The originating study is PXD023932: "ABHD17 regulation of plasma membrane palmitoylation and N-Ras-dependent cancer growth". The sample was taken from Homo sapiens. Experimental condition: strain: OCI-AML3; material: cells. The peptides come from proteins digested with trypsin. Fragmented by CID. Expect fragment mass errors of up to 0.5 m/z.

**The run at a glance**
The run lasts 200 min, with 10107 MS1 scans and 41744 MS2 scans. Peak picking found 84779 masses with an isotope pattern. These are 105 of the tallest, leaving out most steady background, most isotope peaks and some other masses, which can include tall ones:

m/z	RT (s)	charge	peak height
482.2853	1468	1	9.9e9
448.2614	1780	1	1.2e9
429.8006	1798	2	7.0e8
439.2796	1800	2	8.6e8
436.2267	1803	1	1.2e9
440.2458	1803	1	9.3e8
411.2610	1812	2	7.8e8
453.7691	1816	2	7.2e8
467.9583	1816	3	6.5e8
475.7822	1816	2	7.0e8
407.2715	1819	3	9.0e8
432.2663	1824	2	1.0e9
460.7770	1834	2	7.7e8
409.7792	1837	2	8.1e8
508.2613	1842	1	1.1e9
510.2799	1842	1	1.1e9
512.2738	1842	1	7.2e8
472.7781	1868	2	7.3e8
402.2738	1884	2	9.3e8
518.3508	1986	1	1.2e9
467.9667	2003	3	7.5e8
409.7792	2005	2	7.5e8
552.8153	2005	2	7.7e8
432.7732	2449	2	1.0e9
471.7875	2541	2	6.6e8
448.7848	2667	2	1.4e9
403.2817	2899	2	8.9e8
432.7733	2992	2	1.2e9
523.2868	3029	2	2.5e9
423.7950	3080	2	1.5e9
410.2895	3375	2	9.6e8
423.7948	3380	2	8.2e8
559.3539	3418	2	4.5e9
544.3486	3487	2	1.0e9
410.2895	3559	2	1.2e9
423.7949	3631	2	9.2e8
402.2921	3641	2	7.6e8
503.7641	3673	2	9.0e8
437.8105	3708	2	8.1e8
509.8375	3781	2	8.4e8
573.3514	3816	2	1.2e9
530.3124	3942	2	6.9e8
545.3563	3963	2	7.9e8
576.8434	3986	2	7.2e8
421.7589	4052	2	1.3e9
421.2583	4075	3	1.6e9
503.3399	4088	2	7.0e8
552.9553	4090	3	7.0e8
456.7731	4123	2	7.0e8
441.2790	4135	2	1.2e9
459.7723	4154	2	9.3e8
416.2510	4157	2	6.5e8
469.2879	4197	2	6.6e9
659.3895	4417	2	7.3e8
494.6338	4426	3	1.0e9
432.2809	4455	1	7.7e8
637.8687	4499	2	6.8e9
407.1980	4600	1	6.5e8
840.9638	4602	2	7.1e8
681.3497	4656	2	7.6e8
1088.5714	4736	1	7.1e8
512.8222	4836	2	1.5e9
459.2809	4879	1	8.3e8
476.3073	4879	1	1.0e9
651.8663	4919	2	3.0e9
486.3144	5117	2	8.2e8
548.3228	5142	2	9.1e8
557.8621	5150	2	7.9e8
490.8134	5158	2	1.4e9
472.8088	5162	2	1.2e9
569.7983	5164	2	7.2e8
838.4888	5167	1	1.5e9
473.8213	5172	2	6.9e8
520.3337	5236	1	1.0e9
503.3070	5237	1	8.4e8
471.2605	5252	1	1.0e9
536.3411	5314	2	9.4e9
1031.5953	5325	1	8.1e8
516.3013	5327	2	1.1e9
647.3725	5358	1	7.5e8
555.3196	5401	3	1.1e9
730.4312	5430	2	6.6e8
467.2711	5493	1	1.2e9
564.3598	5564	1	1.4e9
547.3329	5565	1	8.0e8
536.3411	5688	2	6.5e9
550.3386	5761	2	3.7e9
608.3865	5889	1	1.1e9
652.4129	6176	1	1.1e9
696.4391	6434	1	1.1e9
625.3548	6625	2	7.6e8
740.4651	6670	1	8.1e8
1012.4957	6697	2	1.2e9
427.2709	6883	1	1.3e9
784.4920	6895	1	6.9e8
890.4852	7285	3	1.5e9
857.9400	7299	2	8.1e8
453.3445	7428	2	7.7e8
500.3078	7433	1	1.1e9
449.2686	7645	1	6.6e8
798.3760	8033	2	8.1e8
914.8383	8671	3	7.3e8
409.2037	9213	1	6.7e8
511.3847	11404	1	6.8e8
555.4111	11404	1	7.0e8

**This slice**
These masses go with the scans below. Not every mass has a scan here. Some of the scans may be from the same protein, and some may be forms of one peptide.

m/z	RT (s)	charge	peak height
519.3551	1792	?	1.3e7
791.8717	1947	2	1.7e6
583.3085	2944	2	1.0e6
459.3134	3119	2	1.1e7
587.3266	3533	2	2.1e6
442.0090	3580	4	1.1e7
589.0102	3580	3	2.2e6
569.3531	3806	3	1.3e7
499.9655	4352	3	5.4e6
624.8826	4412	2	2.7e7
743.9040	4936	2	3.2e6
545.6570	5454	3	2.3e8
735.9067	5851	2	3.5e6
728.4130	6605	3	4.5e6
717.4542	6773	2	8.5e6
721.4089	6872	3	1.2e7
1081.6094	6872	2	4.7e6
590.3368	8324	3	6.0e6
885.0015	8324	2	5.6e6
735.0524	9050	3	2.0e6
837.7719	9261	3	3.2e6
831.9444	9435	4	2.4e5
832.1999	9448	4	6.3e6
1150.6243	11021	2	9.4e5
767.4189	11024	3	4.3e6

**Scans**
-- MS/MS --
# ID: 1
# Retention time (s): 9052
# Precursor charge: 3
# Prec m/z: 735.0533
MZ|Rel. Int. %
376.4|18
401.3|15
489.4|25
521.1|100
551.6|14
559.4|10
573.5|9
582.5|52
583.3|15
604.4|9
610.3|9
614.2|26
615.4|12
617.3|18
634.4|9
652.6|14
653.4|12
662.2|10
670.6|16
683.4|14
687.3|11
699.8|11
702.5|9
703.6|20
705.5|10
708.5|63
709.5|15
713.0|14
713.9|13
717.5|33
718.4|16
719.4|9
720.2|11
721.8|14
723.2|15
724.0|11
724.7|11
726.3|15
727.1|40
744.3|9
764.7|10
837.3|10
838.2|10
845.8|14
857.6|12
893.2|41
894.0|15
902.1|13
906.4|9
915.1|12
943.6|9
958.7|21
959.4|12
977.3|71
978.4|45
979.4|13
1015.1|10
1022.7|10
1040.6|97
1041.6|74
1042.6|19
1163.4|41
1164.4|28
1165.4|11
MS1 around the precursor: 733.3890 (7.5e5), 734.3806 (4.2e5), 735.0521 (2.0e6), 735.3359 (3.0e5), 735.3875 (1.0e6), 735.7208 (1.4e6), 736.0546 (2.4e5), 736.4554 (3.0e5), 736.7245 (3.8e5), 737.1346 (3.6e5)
Peak assignments: 401.3: y3, 943.6: y8, 1040.6: y9, 521.1: y9++, 614.2: y10++, 662.2: b4, 906.4: b6, 977.3: b7, 1163.4: b8, 582.5: b8++, 902.1: b14++, 958.7: b15++, 1015.1: b16++, 893.2: b14-H2O++, 978.4: b7 isotope, 1041.6: y9 isotope, 1164.4: b8 isotope
Best match: [TMT6plex]-NSAC[Carbamidomethyl]EDAWPSLQTLILR
Chance of being right: 0.90
Protein: Toll-like receptor 2 (TLR2, O60603)

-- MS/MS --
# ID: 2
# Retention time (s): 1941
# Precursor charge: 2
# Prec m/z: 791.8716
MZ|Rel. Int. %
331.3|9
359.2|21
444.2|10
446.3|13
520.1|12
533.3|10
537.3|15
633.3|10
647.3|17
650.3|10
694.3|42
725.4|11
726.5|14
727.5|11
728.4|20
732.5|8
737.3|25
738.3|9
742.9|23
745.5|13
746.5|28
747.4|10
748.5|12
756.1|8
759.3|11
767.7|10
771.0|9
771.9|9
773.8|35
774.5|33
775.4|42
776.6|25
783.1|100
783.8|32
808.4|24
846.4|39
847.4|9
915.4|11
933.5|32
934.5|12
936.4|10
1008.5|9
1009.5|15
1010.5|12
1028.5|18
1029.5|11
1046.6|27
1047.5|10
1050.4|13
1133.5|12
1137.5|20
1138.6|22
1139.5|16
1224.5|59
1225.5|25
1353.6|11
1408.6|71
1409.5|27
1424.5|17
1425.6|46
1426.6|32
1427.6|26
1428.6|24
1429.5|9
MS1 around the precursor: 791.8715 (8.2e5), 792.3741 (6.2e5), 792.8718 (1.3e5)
Peak assignments: 537.3: y4, 650.3: y5, 737.3: y6, 808.4: y7, 936.4: y8, 1050.4: y9, 1137.5: y10, 1224.5: y11, 359.2: b1, 446.3: b2, 533.3: b3, 647.3: b4, 775.4: b5, 846.4: b6, 933.5: b7, 1046.6: b8, 1133.5: b9, 1408.6: b11, 915.4: b7-H2O, 1028.5: b8-H2O, 331.3: a1, 783.1: parent-H2O++, 738.3: y6 isotope, 847.4: b6 isotope, 934.5: b7 isotope, 1047.5: b8 isotope, 1225.5: y11 isotope, 1409.5: b11 isotope
Best match: [TMT6plex]-ESSNQASLSC[Carbamidomethyl]DR
Chance of being right: 0.99
Protein: Toll-like receptor 2 (TLR2, O60603)

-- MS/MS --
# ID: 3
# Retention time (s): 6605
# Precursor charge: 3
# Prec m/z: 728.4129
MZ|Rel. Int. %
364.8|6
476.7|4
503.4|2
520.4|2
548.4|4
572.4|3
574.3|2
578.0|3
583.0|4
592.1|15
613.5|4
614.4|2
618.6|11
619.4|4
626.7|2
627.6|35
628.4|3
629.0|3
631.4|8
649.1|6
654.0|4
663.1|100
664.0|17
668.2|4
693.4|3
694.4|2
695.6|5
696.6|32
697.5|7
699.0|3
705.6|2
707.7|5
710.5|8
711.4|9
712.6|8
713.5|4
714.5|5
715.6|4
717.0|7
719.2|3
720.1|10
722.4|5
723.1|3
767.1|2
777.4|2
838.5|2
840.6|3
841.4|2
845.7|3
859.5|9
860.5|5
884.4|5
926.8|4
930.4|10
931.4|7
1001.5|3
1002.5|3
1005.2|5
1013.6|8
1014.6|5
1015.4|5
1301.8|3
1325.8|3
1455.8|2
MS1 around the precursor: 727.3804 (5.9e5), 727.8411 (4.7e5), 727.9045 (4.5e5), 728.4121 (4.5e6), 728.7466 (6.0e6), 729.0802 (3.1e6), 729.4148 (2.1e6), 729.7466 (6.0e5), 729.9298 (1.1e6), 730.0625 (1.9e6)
Peak assignments: 503.4: y4, 574.3: y5, 631.4: y6, 859.5: y8, 930.4: y9, 1001.5: y10, 838.5: b5, 592.1: b9++, 627.6: b10++, 663.1: b11++, 1455.8: b12, 1005.2: b18++, 710.5: y7-H2O, 711.4: y7-NH3, 618.6: b10-H2O++, 860.5: y8 isotope, 931.4: y9 isotope
Best match: [TMT6plex]-LREPLLSGSAAMPGASLQR
Chance of being right: 0.99
Protein: Beta-1,4-galactosyltransferase 1 (B4GALT1, P15291)

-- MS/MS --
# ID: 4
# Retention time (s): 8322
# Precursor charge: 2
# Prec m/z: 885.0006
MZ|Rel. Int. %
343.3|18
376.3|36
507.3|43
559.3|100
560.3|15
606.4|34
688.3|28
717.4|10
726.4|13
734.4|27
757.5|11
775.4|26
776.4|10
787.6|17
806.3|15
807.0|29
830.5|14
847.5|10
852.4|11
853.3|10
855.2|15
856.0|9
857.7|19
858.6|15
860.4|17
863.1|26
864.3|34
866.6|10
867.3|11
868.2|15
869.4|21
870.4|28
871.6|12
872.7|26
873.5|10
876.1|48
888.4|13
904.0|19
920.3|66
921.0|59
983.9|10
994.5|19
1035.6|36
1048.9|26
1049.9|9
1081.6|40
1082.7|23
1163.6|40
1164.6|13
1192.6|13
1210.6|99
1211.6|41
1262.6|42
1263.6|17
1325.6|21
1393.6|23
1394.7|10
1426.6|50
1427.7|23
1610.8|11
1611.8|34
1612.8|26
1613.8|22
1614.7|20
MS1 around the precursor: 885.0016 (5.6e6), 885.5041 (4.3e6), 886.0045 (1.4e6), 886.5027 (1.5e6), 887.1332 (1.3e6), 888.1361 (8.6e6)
Peak assignments: 376.3: y1, 507.3: y2, 606.4: y3, 734.4: y4, 994.5: y6, 1081.6: y7, 1210.6: y8, 1325.6: y9, 1426.6: y10, 343.3: b1, 559.3: b3, 688.3: b4, 775.4: b5, 888.4: b6, 1035.6: b7, 1163.6: b8, 1262.6: b9, 1393.6: b10, 717.4: y4-NH3, 1192.6: y8-H2O, 870.4: b6-H2O, 860.4: a6, 876.1: parent-H2O++, 560.3: b3 isotope, 776.4: b5 isotope, 1082.7: y7 isotope, 1164.6: b8 isotope, 1211.6: y8 isotope, 1263.6: b9 isotope, 1394.7: b10 isotope, 1427.7: y10 isotope
Best match: [TMT6plex]-ITDESLFQVMK[TMT6plex]
Chance of being right: 0.99
Protein: Toll-like receptor 2 (TLR2, O60603)

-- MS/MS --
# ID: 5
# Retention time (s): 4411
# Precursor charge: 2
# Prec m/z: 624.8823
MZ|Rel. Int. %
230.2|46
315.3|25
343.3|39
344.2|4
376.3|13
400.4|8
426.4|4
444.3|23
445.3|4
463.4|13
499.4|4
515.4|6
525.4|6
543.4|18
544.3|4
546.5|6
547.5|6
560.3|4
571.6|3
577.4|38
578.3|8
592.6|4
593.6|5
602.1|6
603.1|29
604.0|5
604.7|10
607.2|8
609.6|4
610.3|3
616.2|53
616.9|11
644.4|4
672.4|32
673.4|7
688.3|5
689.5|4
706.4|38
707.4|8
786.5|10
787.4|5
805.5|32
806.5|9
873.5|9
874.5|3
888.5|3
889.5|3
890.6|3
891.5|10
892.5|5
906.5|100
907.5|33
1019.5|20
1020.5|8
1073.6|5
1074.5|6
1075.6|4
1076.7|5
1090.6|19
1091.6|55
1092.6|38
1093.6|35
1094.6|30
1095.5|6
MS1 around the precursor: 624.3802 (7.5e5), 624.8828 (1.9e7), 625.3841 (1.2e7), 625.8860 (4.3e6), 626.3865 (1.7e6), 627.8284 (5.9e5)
Peak assignments: 376.3: y1, 463.4: y2, 577.4: y3, 706.4: y4, 805.5: y5, 906.5: y6, 343.3: b1, 444.3: b2, 543.4: b3, 672.4: b4, 786.5: b5, 873.5: b6, 560.3: y3-NH3, 688.3: y4-H2O, 888.5: y6-H2O, 889.5: y6-NH3, 426.4: b2-H2O, 525.4: b3-H2O, 315.3: a1, 515.4: a3, 644.4: a4, 616.2: parent-H2O++, 544.3: b3 isotope, 578.3: y3 isotope, 673.4: b4 isotope, 707.4: y4 isotope, 806.5: y5 isotope, 874.5: b6 isotope, 907.5: y6 isotope
Best match: [TMT6plex]-ITVENSK[TMT6plex]
Chance of being right: 0.99
Protein: Toll-like receptor 2 (TLR2, O60603)

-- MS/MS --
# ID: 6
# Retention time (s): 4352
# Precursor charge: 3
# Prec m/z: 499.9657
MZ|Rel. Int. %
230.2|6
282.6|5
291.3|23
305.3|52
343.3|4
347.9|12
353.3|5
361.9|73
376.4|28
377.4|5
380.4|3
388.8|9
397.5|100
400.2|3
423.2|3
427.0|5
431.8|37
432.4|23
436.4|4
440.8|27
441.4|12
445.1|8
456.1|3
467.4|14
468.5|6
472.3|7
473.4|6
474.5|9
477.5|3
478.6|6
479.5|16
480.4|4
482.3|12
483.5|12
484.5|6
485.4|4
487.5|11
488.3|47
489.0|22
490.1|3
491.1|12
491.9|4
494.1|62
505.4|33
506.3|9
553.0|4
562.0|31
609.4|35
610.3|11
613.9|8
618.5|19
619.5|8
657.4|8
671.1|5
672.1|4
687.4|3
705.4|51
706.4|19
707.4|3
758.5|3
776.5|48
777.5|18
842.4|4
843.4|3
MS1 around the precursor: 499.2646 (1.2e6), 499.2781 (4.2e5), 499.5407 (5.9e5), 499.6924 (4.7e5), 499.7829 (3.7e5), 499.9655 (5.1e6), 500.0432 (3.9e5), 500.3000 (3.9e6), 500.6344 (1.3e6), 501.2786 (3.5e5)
Peak assignments: 376.4: y1, 505.4: y2, 618.5: y3, 705.4: y4, 776.5: y5, 472.3: b2, 609.4: b3, 305.3: b3++, 361.9: b4++, 397.5: b5++, 440.8: b6++, 562.0: b8++, 687.4: y4-H2O, 758.5: y5-H2O, 431.8: b6-H2O++, 488.3: b7-H2O++ or y2-NH3, 494.1: parent-H2O+++, 377.4: y1 isotope, 506.3: y2 isotope, 610.3: b3 isotope, 619.5: y3 isotope, 706.4: y4 isotope, 777.5: y5 isotope
Best match: [TMT6plex]-QNHLASLEK[TMT6plex]
Chance of being right: 0.99
Protein: Toll-like receptor 2 (TLR2, O60603)

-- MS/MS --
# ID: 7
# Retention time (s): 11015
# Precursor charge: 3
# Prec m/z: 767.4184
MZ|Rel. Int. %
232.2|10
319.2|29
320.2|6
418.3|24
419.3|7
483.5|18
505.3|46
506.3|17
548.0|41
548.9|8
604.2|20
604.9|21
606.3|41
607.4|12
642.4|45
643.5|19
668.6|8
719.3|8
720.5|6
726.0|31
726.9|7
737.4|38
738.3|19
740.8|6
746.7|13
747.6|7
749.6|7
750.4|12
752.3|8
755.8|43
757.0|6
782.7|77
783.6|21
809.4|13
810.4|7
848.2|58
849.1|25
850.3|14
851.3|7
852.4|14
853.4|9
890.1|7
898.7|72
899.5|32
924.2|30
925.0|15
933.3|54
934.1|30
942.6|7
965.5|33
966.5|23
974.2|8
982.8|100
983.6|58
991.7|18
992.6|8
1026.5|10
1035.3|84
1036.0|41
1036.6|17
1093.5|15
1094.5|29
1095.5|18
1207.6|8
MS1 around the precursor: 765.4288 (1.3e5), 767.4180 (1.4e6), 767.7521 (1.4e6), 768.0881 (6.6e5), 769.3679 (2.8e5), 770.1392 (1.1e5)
Peak assignments: 232.2: y2, 319.2: y3, 418.3: y4, 505.3: y5, 606.3: y6, 737.4: y7, 850.3: y8, 965.5: y9, 1093.5: y10, 642.4: b4, 852.4: b6, 1094.5: b8, 726.0: b11++, 782.7: b12++, 848.2: b13++, 898.7: b14++, 991.7: b16++, 1035.3: b17++, 719.3: y7-H2O, 933.3: b15-H2O++, 982.8: b16-H2O++, 483.5: y9++ or b7++, 604.2: y11++ or b9++, 419.3: y4 isotope, 506.3: y5 isotope, 607.4: y6 isotope, 643.5: b4 isotope, 738.3: y7 isotope, 851.3: y8 isotope, 853.4: b6 isotope, 966.5: y9 isotope, 1095.5: b8 isotope
Best match: [TMT6plex]-DPSLPLLELQDIMTSVSGR
Chance of being right: 0.99
Protein: Acetyl-CoA carboxylase 1 (ACACA, Q13085)

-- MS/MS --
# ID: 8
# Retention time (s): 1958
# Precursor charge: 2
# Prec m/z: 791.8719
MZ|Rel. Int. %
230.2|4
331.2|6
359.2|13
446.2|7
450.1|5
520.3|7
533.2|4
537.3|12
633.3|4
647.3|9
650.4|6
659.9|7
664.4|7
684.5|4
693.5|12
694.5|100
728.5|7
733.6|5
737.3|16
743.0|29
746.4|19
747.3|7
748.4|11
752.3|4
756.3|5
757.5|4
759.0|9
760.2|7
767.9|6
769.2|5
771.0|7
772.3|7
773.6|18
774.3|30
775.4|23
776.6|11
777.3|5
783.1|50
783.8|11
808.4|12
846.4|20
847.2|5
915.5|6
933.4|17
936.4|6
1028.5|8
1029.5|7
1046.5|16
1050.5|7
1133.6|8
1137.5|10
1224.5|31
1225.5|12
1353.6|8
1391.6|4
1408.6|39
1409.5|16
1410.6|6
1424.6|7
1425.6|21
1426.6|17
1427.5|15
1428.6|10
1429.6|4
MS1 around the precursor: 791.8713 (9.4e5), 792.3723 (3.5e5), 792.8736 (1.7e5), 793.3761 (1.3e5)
Same precursor as scan 2 and at about the same time. The peaks in common include that scan's y4, y5, y6, y7, y8, y9, y10 and y11.
Peak assignments: 450.1: y3, 537.3: y4, 650.4: y5, 737.3: y6, 808.4: y7, 936.4: y8, 1050.5: y9, 1137.5: y10, 1224.5: y11, 359.2: b1, 446.2: b2, 533.2: b3, 647.3: b4, 775.4: b5, 846.4: b6, 933.4: b7, 1046.5: b8, 1133.6: b9, 1408.6: b11, 520.3: y4-NH3, 633.3: y5-NH3, 915.5: b7-H2O, 1028.5: b8-H2O, 1391.6: b11-NH3, 331.2: a1, 783.1: parent-H2O++, 847.2: b6 isotope, 1225.5: y11 isotope, 1409.5: b11 isotope
Best match: [TMT6plex]-ESSNQASLSC[Carbamidomethyl]DR
Chance of being right: 0.99
Protein: Toll-like receptor 2 (TLR2, O60603)

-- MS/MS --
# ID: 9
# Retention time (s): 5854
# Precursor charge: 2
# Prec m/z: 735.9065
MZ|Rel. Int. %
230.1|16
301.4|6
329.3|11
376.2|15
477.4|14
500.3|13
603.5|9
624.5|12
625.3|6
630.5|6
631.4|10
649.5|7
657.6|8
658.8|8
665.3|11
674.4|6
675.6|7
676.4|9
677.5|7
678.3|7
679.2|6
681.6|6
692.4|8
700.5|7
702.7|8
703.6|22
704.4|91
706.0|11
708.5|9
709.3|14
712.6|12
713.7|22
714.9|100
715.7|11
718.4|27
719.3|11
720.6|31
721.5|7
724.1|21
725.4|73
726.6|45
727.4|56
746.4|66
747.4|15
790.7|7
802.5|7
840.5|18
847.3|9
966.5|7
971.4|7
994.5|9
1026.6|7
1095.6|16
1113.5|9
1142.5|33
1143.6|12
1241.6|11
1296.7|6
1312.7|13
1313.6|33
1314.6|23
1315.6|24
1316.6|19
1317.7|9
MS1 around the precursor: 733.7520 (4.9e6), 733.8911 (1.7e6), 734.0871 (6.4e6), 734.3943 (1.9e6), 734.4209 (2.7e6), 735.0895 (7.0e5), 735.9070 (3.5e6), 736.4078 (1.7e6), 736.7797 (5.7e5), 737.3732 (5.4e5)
Peak assignments: 376.2: y1, 477.4: y2, 624.5: y3, 725.4: y4, 840.5: y5, 1142.5: y8, 329.3: b1, 500.3: b3, 631.4: b4, 746.4: b5, 847.3: b6, 994.5: b7, 1095.6: b8, 708.5: y4-NH3, 301.4: a1, 718.4: a5, 966.5: a7, 625.3: y3 isotope, 747.4: b5 isotope, 1143.6: y8 isotope
Best match: [TMT6plex]-VGNMDTFTK[TMT6plex]
Chance of being right: 0.99
Protein: Toll-like receptor 2 (TLR2, O60603)

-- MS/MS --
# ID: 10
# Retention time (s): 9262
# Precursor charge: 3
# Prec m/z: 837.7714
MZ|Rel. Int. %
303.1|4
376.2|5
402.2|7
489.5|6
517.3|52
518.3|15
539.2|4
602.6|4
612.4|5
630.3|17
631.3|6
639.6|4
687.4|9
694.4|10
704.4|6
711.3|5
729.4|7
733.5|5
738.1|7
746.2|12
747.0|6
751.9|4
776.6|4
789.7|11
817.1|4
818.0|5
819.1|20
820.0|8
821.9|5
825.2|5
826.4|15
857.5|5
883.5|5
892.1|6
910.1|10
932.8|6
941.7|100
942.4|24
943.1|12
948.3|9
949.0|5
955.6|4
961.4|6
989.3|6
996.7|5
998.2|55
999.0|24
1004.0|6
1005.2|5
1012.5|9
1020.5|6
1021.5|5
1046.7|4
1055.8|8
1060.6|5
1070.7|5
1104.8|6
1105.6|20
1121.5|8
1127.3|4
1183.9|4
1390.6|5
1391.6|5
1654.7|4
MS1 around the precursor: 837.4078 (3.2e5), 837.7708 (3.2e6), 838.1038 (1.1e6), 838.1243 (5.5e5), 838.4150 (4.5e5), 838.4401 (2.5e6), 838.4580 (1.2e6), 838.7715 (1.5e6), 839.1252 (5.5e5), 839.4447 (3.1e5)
Peak assignments: 303.1: y2, 402.2: y3, 517.3: y4, 630.3: y5, 729.4: y6, 857.5: y7, 1020.5: y8, 1121.5: y9, 704.4: b4, 1390.6: b11, 746.2: b12++, 1654.7: b13, 892.1: b14++, 941.7: b15++, 998.2: b16++, 1055.8: b17++, 612.4: y5-H2O, 711.3: y6-H2O, 819.1: b13-H2O++, 1046.7: b17-H2O++, 518.3: y4 isotope, 631.3: y5 isotope, 1021.5: y8 isotope, 1391.6: b11 isotope
Best match: [TMT6plex]-ETMLSDGLNSLTYQVLDVQR
Chance of being right: 0.99
Protein: Beta-1,4-galactosyltransferase 1 (B4GALT1, P15291)

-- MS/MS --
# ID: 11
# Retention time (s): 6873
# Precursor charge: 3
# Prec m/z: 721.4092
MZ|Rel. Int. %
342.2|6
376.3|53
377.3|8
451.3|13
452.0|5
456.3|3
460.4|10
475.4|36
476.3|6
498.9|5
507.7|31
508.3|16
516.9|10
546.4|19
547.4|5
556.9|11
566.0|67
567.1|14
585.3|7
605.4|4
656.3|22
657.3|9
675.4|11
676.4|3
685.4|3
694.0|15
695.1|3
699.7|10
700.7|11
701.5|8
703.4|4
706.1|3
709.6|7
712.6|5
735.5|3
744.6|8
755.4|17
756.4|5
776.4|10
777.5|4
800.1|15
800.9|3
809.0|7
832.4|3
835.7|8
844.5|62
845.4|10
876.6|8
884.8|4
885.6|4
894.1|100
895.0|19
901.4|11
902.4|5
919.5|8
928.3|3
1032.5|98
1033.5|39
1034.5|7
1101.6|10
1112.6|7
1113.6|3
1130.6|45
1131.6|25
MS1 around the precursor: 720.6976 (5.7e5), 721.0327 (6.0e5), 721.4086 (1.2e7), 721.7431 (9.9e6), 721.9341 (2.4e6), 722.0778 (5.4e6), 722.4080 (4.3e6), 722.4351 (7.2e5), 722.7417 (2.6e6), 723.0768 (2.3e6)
Peak assignments: 376.3: y1, 475.4: y2, 546.4: y3, 675.4: y4, 776.4: y5, 1130.6: y9, 566.0: y9++, 605.4: b5, 832.4: b7, 919.5: b8, 460.4: b8++, 1032.5: b9, 516.9: b9++, 694.0: b13++, 744.6: b14++, 809.0: b15++, 844.5: b16++, 894.1: b17++, 901.4: b8-H2O, 507.7: b9-H2O++, 735.5: b14-H2O++, 800.1: b15-H2O++, 835.7: b16-H2O++, 377.3: y1 isotope, 476.3: y2 isotope, 547.4: y3 isotope, 676.4: y4 isotope, 777.5: y5 isotope, 1131.6: y9 isotope
Best match: [TMT6plex]-GSSGSLNSIPSGLTEAVK[TMT6plex]
Chance of being right: 0.99
Protein: Toll-like receptor 2 (TLR2, O60603)

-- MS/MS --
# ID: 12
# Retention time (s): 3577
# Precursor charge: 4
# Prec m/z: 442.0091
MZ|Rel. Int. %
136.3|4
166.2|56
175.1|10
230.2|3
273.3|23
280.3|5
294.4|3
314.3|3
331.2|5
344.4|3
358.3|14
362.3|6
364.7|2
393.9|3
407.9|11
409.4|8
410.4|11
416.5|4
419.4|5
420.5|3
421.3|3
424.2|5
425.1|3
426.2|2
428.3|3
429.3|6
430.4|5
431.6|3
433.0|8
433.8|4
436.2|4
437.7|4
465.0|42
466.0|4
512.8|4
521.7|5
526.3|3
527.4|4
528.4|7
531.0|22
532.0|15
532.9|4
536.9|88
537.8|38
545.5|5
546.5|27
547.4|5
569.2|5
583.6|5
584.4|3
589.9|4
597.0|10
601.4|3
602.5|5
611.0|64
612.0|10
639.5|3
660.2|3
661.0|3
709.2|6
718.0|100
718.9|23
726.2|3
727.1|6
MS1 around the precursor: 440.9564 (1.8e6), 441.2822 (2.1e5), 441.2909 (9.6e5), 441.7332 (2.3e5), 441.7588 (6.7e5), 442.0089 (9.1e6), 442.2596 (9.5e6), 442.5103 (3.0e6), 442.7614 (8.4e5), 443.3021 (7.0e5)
Peak assignments: 175.1: y1, 331.2: y2, 166.2: y2++, 273.3: y4++, 358.3: b2++, 407.9: b3++, 465.0: b4++, 546.5: b5++, 611.0: b6++, 718.0: b8++, 531.0: b9+++, 410.4: y6-H2O++
Best match: [TMT6plex]-K[TMT6plex]QVNYEVDRR
Chance of being right: 0.99
Protein: Acetyl-CoA carboxylase 1 (ACACA, Q13085)

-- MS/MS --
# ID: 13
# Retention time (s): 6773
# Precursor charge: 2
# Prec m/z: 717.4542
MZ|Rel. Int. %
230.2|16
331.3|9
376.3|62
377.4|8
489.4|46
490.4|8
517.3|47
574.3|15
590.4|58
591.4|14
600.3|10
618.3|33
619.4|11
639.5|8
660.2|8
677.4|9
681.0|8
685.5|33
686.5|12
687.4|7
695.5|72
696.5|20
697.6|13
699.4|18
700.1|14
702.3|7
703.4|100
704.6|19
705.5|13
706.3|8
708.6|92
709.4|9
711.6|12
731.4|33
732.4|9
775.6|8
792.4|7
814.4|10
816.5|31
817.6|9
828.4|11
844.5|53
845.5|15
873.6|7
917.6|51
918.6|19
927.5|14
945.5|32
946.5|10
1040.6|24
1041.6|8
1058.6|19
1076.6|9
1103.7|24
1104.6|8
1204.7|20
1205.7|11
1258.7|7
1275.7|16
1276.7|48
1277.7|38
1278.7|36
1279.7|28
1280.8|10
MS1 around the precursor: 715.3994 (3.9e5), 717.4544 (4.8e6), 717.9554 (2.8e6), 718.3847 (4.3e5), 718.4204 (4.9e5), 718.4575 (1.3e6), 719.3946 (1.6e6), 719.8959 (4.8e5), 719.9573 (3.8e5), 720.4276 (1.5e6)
Peak assignments: 376.3: y1, 489.4: y2, 590.4: y3, 703.4: y4, 816.5: y5, 917.6: y6, 1103.7: y8, 331.3: b1, 517.3: b3, 618.3: b4, 731.4: b5, 844.5: b6, 945.5: b7, 1058.6: b8, 600.3: b4-H2O, 927.5: b7-H2O, 1040.6: b8-H2O, 708.6: parent-H2O++, 377.4: y1 isotope, 490.4: y2 isotope, 591.4: y3 isotope, 619.4: b4 isotope, 704.6: y4 isotope, 732.4: b5 isotope, 817.6: y5 isotope, 845.5: b6 isotope, 918.6: y6 isotope, 946.5: b7 isotope, 1041.6: b8-H2O isotope, 1104.6: y8 isotope
Best match: [TMT6plex]-TGETLLTLK[TMT6plex]
Chance of being right: 0.99
Protein: Toll-like receptor 2 (TLR2, O60603)

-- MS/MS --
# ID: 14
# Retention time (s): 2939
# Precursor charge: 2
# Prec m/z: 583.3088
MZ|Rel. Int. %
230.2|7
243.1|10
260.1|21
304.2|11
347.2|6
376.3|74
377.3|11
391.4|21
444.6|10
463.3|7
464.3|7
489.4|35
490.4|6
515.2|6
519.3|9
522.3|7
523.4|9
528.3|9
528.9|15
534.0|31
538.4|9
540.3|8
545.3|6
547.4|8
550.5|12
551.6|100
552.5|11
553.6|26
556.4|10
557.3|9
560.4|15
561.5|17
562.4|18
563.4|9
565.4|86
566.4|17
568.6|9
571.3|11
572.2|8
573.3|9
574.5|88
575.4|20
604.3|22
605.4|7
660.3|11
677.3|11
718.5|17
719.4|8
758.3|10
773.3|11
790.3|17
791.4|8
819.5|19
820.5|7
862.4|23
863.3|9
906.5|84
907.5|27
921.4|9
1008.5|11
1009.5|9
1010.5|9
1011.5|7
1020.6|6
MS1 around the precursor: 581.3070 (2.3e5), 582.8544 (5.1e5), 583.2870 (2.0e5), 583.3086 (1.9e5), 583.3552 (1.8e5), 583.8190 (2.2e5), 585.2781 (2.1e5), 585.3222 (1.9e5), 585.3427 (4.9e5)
Peak assignments: 376.3: y1, 489.4: y2, 604.3: y3, 718.5: y4, 819.5: y5, 906.5: y6, 534.0: y7++, 260.1: b2, 347.2: b3, 677.3: b6, 790.3: b7, 545.3: b5-NH3, 660.3: b6-NH3, 773.3: b7-NH3, 574.5: parent-H2O++, 377.3: y1 isotope, 490.4: y2 isotope, 605.4: y3 isotope, 719.4: y4 isotope, 791.4: b7 isotope, 820.5: y5 isotope, 907.5: y6 isotope
Best match: VC[Carbamidomethyl]STNDLK[TMT6plex]
Chance of being right: 0.99
Protein: Poly [ADP-ribose] polymerase 1 (PARP1, P09874)

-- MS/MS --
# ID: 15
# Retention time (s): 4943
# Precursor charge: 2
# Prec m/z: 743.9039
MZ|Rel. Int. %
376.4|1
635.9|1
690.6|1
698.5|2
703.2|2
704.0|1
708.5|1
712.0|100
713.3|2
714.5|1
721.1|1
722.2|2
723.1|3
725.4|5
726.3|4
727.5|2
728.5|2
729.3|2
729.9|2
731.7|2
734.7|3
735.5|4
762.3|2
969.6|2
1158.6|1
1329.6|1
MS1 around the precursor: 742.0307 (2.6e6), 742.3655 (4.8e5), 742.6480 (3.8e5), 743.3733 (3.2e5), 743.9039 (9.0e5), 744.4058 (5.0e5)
Relative to scan 9, this peptide measures about 15.99 Da heavier. Shared peaks include that scan's y1 and y4. Moved by the same mass: that scan's b5 to 762.3.
Peak assignments: 376.4: y1, 725.4: y4, 762.3: b5, 734.7: parent-H2O++
Best match: [TMT6plex]-VGNM[Oxidation]DTFTK[TMT6plex]
Chance of being right: 0.90
Protein: Toll-like receptor 2 (TLR2, O60603)

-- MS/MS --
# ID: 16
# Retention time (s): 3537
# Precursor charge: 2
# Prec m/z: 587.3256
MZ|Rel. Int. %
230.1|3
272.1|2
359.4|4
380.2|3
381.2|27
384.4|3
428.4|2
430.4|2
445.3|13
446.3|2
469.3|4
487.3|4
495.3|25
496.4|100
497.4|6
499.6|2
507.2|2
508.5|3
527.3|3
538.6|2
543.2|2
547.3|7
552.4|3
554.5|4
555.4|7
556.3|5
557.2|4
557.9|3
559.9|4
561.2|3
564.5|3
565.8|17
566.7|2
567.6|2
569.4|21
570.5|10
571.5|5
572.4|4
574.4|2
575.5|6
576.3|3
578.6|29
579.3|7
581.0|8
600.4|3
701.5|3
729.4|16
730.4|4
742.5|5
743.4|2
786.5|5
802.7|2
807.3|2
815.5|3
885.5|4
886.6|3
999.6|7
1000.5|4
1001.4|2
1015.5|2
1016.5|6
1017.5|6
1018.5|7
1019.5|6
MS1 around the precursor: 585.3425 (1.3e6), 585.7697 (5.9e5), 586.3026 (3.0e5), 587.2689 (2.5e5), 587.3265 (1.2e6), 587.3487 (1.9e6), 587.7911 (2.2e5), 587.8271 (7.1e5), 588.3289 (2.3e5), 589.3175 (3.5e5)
Peak assignments: 445.3: y4, 815.5: y7, 487.3: b2, 600.4: b3, 729.4: b4, 786.5: b5, 885.5: b6, 999.6: b7, 469.3: b2-H2O, 578.6: parent-H2O++, 446.3: y4 isotope, 730.4: b4 isotope, 886.6: b6 isotope, 1000.5: b7 isotope
Best match: [TMT6plex]-EQLEGVNR
Chance of being right: 0.99
Protein: Coiled-coil domain-containing protein 22 (CCDC22, O60826)

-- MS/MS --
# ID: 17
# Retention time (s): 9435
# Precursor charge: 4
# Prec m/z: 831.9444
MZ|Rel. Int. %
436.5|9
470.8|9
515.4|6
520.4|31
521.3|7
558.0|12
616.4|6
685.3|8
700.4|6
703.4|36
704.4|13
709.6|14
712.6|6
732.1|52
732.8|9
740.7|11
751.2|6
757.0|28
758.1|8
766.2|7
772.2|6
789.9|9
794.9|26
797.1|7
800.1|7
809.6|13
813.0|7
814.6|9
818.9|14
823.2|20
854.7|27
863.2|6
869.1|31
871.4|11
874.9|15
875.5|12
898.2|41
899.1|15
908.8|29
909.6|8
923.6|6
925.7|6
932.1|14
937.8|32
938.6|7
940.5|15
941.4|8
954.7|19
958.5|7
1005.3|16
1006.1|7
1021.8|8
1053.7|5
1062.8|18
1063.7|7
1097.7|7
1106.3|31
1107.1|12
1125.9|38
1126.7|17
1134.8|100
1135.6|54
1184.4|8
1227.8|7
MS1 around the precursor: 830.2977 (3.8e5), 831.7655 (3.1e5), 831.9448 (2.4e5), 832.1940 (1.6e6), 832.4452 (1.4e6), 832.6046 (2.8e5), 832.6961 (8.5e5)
Peak assignments: 740.7: y14++, 797.1: y15++, 854.7: y16++, 898.2: y17++, 954.7: y18++, 1005.3: y19++, 1062.8: y20++, 1106.3: y21++, 1134.8: y22++, 1184.4: y23++, 789.9: y23+++, 1227.8: y24++, 818.9: y24+++, 874.9: y26+++, 616.4: b4, 703.4: b5, 871.4: b7, 958.5: b8, 809.6: b15++, 923.6: b17++, 1053.7: y20-H2O++, 685.3: b5-H2O, 940.5: b8-H2O, 704.4: b5 isotope, 941.4: b8-H2O isotope
Best match: [TMT6plex]-EGSLSPASVGSDTLSDLGISSLQDGLALHIR
Chance of being right: 0.99
Protein: Acetyl-CoA carboxylase 1 (ACACA, Q13085)

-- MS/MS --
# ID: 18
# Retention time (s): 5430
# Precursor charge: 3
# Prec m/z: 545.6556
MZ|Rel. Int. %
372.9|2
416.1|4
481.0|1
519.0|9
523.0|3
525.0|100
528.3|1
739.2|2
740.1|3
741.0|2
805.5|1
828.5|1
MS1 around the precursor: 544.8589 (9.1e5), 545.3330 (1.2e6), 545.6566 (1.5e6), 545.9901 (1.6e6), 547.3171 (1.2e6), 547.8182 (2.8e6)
Peak assignments: 416.1: b5++
Best match: TK[TMT6plex]ESREAVEK[TMT6plex]
Chance of being right: 0.55
Protein: Endoplasmin (HSP90B1, P14625), if the peptide is right

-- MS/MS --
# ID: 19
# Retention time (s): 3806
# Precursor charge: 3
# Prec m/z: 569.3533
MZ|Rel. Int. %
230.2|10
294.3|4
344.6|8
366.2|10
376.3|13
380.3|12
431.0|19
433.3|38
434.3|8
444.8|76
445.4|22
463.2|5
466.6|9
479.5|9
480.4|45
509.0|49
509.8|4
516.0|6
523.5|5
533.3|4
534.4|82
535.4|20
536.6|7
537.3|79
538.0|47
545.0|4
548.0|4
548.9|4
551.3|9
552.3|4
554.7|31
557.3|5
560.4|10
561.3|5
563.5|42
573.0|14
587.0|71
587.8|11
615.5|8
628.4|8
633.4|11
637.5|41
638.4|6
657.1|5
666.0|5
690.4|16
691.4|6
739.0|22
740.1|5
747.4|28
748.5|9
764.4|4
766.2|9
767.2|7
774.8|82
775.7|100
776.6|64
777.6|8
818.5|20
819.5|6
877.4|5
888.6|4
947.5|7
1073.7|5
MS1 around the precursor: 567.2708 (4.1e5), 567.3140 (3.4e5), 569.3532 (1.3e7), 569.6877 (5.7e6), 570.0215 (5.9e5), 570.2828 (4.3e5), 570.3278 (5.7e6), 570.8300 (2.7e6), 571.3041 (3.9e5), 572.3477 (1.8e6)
Peak assignments: 376.3: y1, 433.3: y2, 534.4: y3, 633.4: y4, 690.4: y5, 747.4: y6, 818.5: y7, 947.5: y8, 560.4: y10++, 294.3: b1++, 344.6: b2++, 380.3: b3++, 888.6: b4, 444.8: b4++, 480.4: b5++, 509.0: b6++, 1073.7: b7, 537.3: b7++, 587.0: b8++, 637.5: b9++, 666.0: b10++, 551.3: y10-H2O++, 628.4: b9-H2O++, 563.5: parent-H2O+++, 434.3: y2 isotope, 535.4: y3 isotope, 691.4: y5 isotope, 748.5: y6 isotope, 819.5: y7 isotope
Best match: [TMT6plex]-K[TMT6plex]TAEAGGVTGK[TMT6plex]
Chance of being right: 0.99
Protein: Poly [ADP-ribose] polymerase 1 (PARP1, P09874)

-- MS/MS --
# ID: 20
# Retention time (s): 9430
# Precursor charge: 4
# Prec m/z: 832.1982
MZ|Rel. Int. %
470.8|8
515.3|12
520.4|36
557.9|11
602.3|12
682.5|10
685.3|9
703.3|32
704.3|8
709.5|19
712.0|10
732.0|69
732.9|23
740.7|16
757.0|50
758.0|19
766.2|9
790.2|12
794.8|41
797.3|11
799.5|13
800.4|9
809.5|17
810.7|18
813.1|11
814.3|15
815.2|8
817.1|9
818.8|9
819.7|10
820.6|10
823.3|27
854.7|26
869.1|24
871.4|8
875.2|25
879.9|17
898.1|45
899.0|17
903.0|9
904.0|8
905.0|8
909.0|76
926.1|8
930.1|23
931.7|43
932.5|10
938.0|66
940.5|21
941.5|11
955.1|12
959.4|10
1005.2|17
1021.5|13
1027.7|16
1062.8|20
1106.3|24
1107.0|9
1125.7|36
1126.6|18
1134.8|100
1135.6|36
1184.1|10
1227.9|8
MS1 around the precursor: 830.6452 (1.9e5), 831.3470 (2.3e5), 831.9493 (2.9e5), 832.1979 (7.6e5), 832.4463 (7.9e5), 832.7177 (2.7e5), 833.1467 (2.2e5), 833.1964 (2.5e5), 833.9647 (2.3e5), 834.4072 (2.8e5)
Peak assignments: 712.0: y13++, 797.3: y15++, 854.7: y16++, 898.1: y17++, 1005.2: y19++, 1062.8: y20++, 1106.3: y21++, 1134.8: y22++, 757.0: y22+++, 1184.1: y23++, 1227.9: y24++, 703.3: b5, 871.4: b7, 809.5: b15++, 520.4: y4-H2O, 685.3: b5-H2O, 940.5: b8-H2O, 704.3: b5 isotope, 941.5: b8-H2O isotope
Best match: [TMT6plex]-EGSLSPASVGSDTLSDLGISSLQDGLALHIR selected as M+1
Chance of being right: 0.99
Protein: Acetyl-CoA carboxylase 1 (ACACA, Q13085)

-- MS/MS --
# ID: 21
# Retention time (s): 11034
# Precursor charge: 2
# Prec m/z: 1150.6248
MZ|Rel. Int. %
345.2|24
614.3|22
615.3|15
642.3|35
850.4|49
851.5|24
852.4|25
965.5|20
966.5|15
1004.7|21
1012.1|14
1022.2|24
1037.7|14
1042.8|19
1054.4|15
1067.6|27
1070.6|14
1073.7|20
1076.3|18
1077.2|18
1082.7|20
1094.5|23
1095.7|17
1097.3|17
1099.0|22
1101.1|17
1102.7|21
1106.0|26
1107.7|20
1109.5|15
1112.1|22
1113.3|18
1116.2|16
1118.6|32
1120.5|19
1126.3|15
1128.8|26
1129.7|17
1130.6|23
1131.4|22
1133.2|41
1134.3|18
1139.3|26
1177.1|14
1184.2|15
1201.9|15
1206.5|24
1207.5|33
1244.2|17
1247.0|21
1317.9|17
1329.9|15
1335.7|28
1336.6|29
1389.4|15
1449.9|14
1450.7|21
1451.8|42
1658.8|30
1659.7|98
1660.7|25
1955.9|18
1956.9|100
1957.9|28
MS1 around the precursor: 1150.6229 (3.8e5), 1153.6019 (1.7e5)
Same neutral mass as scan 7, at another charge and at about the same time. Recurring here: scan 7's b4, b6, b8 and y8.
Peak assignments: 850.4: y8, 1206.5: y11, 1658.8: y15, 1955.9: y18, 345.2: b1, 642.3: b4, 852.4: b6, 1094.5: b8, 1207.5: b9, 1335.7: b10, 1450.7: b11, 614.3: a4, 965.5: y9 or b7, 851.5: y8 isotope, 1095.7: b8 isotope, 1336.6: b10 isotope
Best match: [TMT6plex]-DPSLPLLELQDIMTSVSGR
Chance of being right: 0.90
Protein: Acetyl-CoA carboxylase 1 (ACACA, Q13085)

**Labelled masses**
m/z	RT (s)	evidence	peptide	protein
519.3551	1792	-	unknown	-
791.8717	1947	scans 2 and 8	[TMT6plex]-ESSNQASLSC[Carbamidomethyl]DR	TLR2
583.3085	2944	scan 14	VC[Carbamidomethyl]STNDLK[TMT6plex]	PARP1
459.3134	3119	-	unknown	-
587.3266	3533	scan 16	[TMT6plex]-EQLEGVNR	CCDC22
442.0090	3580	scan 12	[TMT6plex]-K[TMT6plex]QVNYEVDRR	ACACA
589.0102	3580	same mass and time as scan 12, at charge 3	[TMT6plex]-K[TMT6plex]QVNYEVDRR	ACACA
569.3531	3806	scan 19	[TMT6plex]-K[TMT6plex]TAEAGGVTGK[TMT6plex]	PARP1
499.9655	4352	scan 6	[TMT6plex]-QNHLASLEK[TMT6plex]	TLR2
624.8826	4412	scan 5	[TMT6plex]-ITVENSK[TMT6plex]	TLR2
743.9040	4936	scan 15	[TMT6plex]-VGNM[Oxidation]DTFTK[TMT6plex]	TLR2
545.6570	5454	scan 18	TK[TMT6plex]ESREAVEK[TMT6plex] (uncertain)	HSP90B1, if the peptide is right
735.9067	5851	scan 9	[TMT6plex]-VGNMDTFTK[TMT6plex]	TLR2
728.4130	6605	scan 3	[TMT6plex]-LREPLLSGSAAMPGASLQR	B4GALT1
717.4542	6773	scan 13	[TMT6plex]-TGETLLTLK[TMT6plex]	TLR2
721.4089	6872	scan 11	[TMT6plex]-GSSGSLNSIPSGLTEAVK[TMT6plex]	TLR2
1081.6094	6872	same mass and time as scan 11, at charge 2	[TMT6plex]-GSSGSLNSIPSGLTEAVK[TMT6plex]	TLR2
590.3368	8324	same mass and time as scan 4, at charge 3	[TMT6plex]-ITDESLFQVMK[TMT6plex]	TLR2
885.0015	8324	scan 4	[TMT6plex]-ITDESLFQVMK[TMT6plex]	TLR2
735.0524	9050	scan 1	[TMT6plex]-NSAC[Carbamidomethyl]EDAWPSLQTLILR	TLR2
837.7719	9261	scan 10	[TMT6plex]-ETMLSDGLNSLTYQVLDVQR	B4GALT1
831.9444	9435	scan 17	[TMT6plex]-EGSLSPASVGSDTLSDLGISSLQDGLALHIR	ACACA
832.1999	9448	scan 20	[TMT6plex]-EGSLSPASVGSDTLSDLGISSLQDGLALHIR selected as M+1	ACACA
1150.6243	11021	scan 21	[TMT6plex]-DPSLPLLELQDIMTSVSGR	ACACA
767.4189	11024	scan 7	[TMT6plex]-DPSLPLLELQDIMTSVSGR	ACACA

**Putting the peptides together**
- Scans 1, 2, 4, 5, 6, 8, 9, 11, 13 and 15: 8 peptides of Toll-like receptor 2 (TLR2, O60603). These scans cover residues 21-32, 38-55, 156-164, 261-271, 341-347 and 379-413 of its 784 residues.
- Scans 3 and 10: 2 peptides of Beta-1,4-galactosyltransferase 1 (B4GALT1, P15291). These scans cover residues 3-21 and 364-383 of its 398 residues.
- Scans 7, 12, 17, 20 and 21: 3 peptides of Acetyl-CoA carboxylase 1 (ACACA, Q13085). These scans cover residues 46-76, 891-909 and 1338-1347 of its 2346 residues.
- Scans 14 and 19: 2 peptides of Poly [ADP-ribose] polymerase 1 (PARP1, P09874). These scans cover residues 87-97 and 255-262 of its 1014 residues.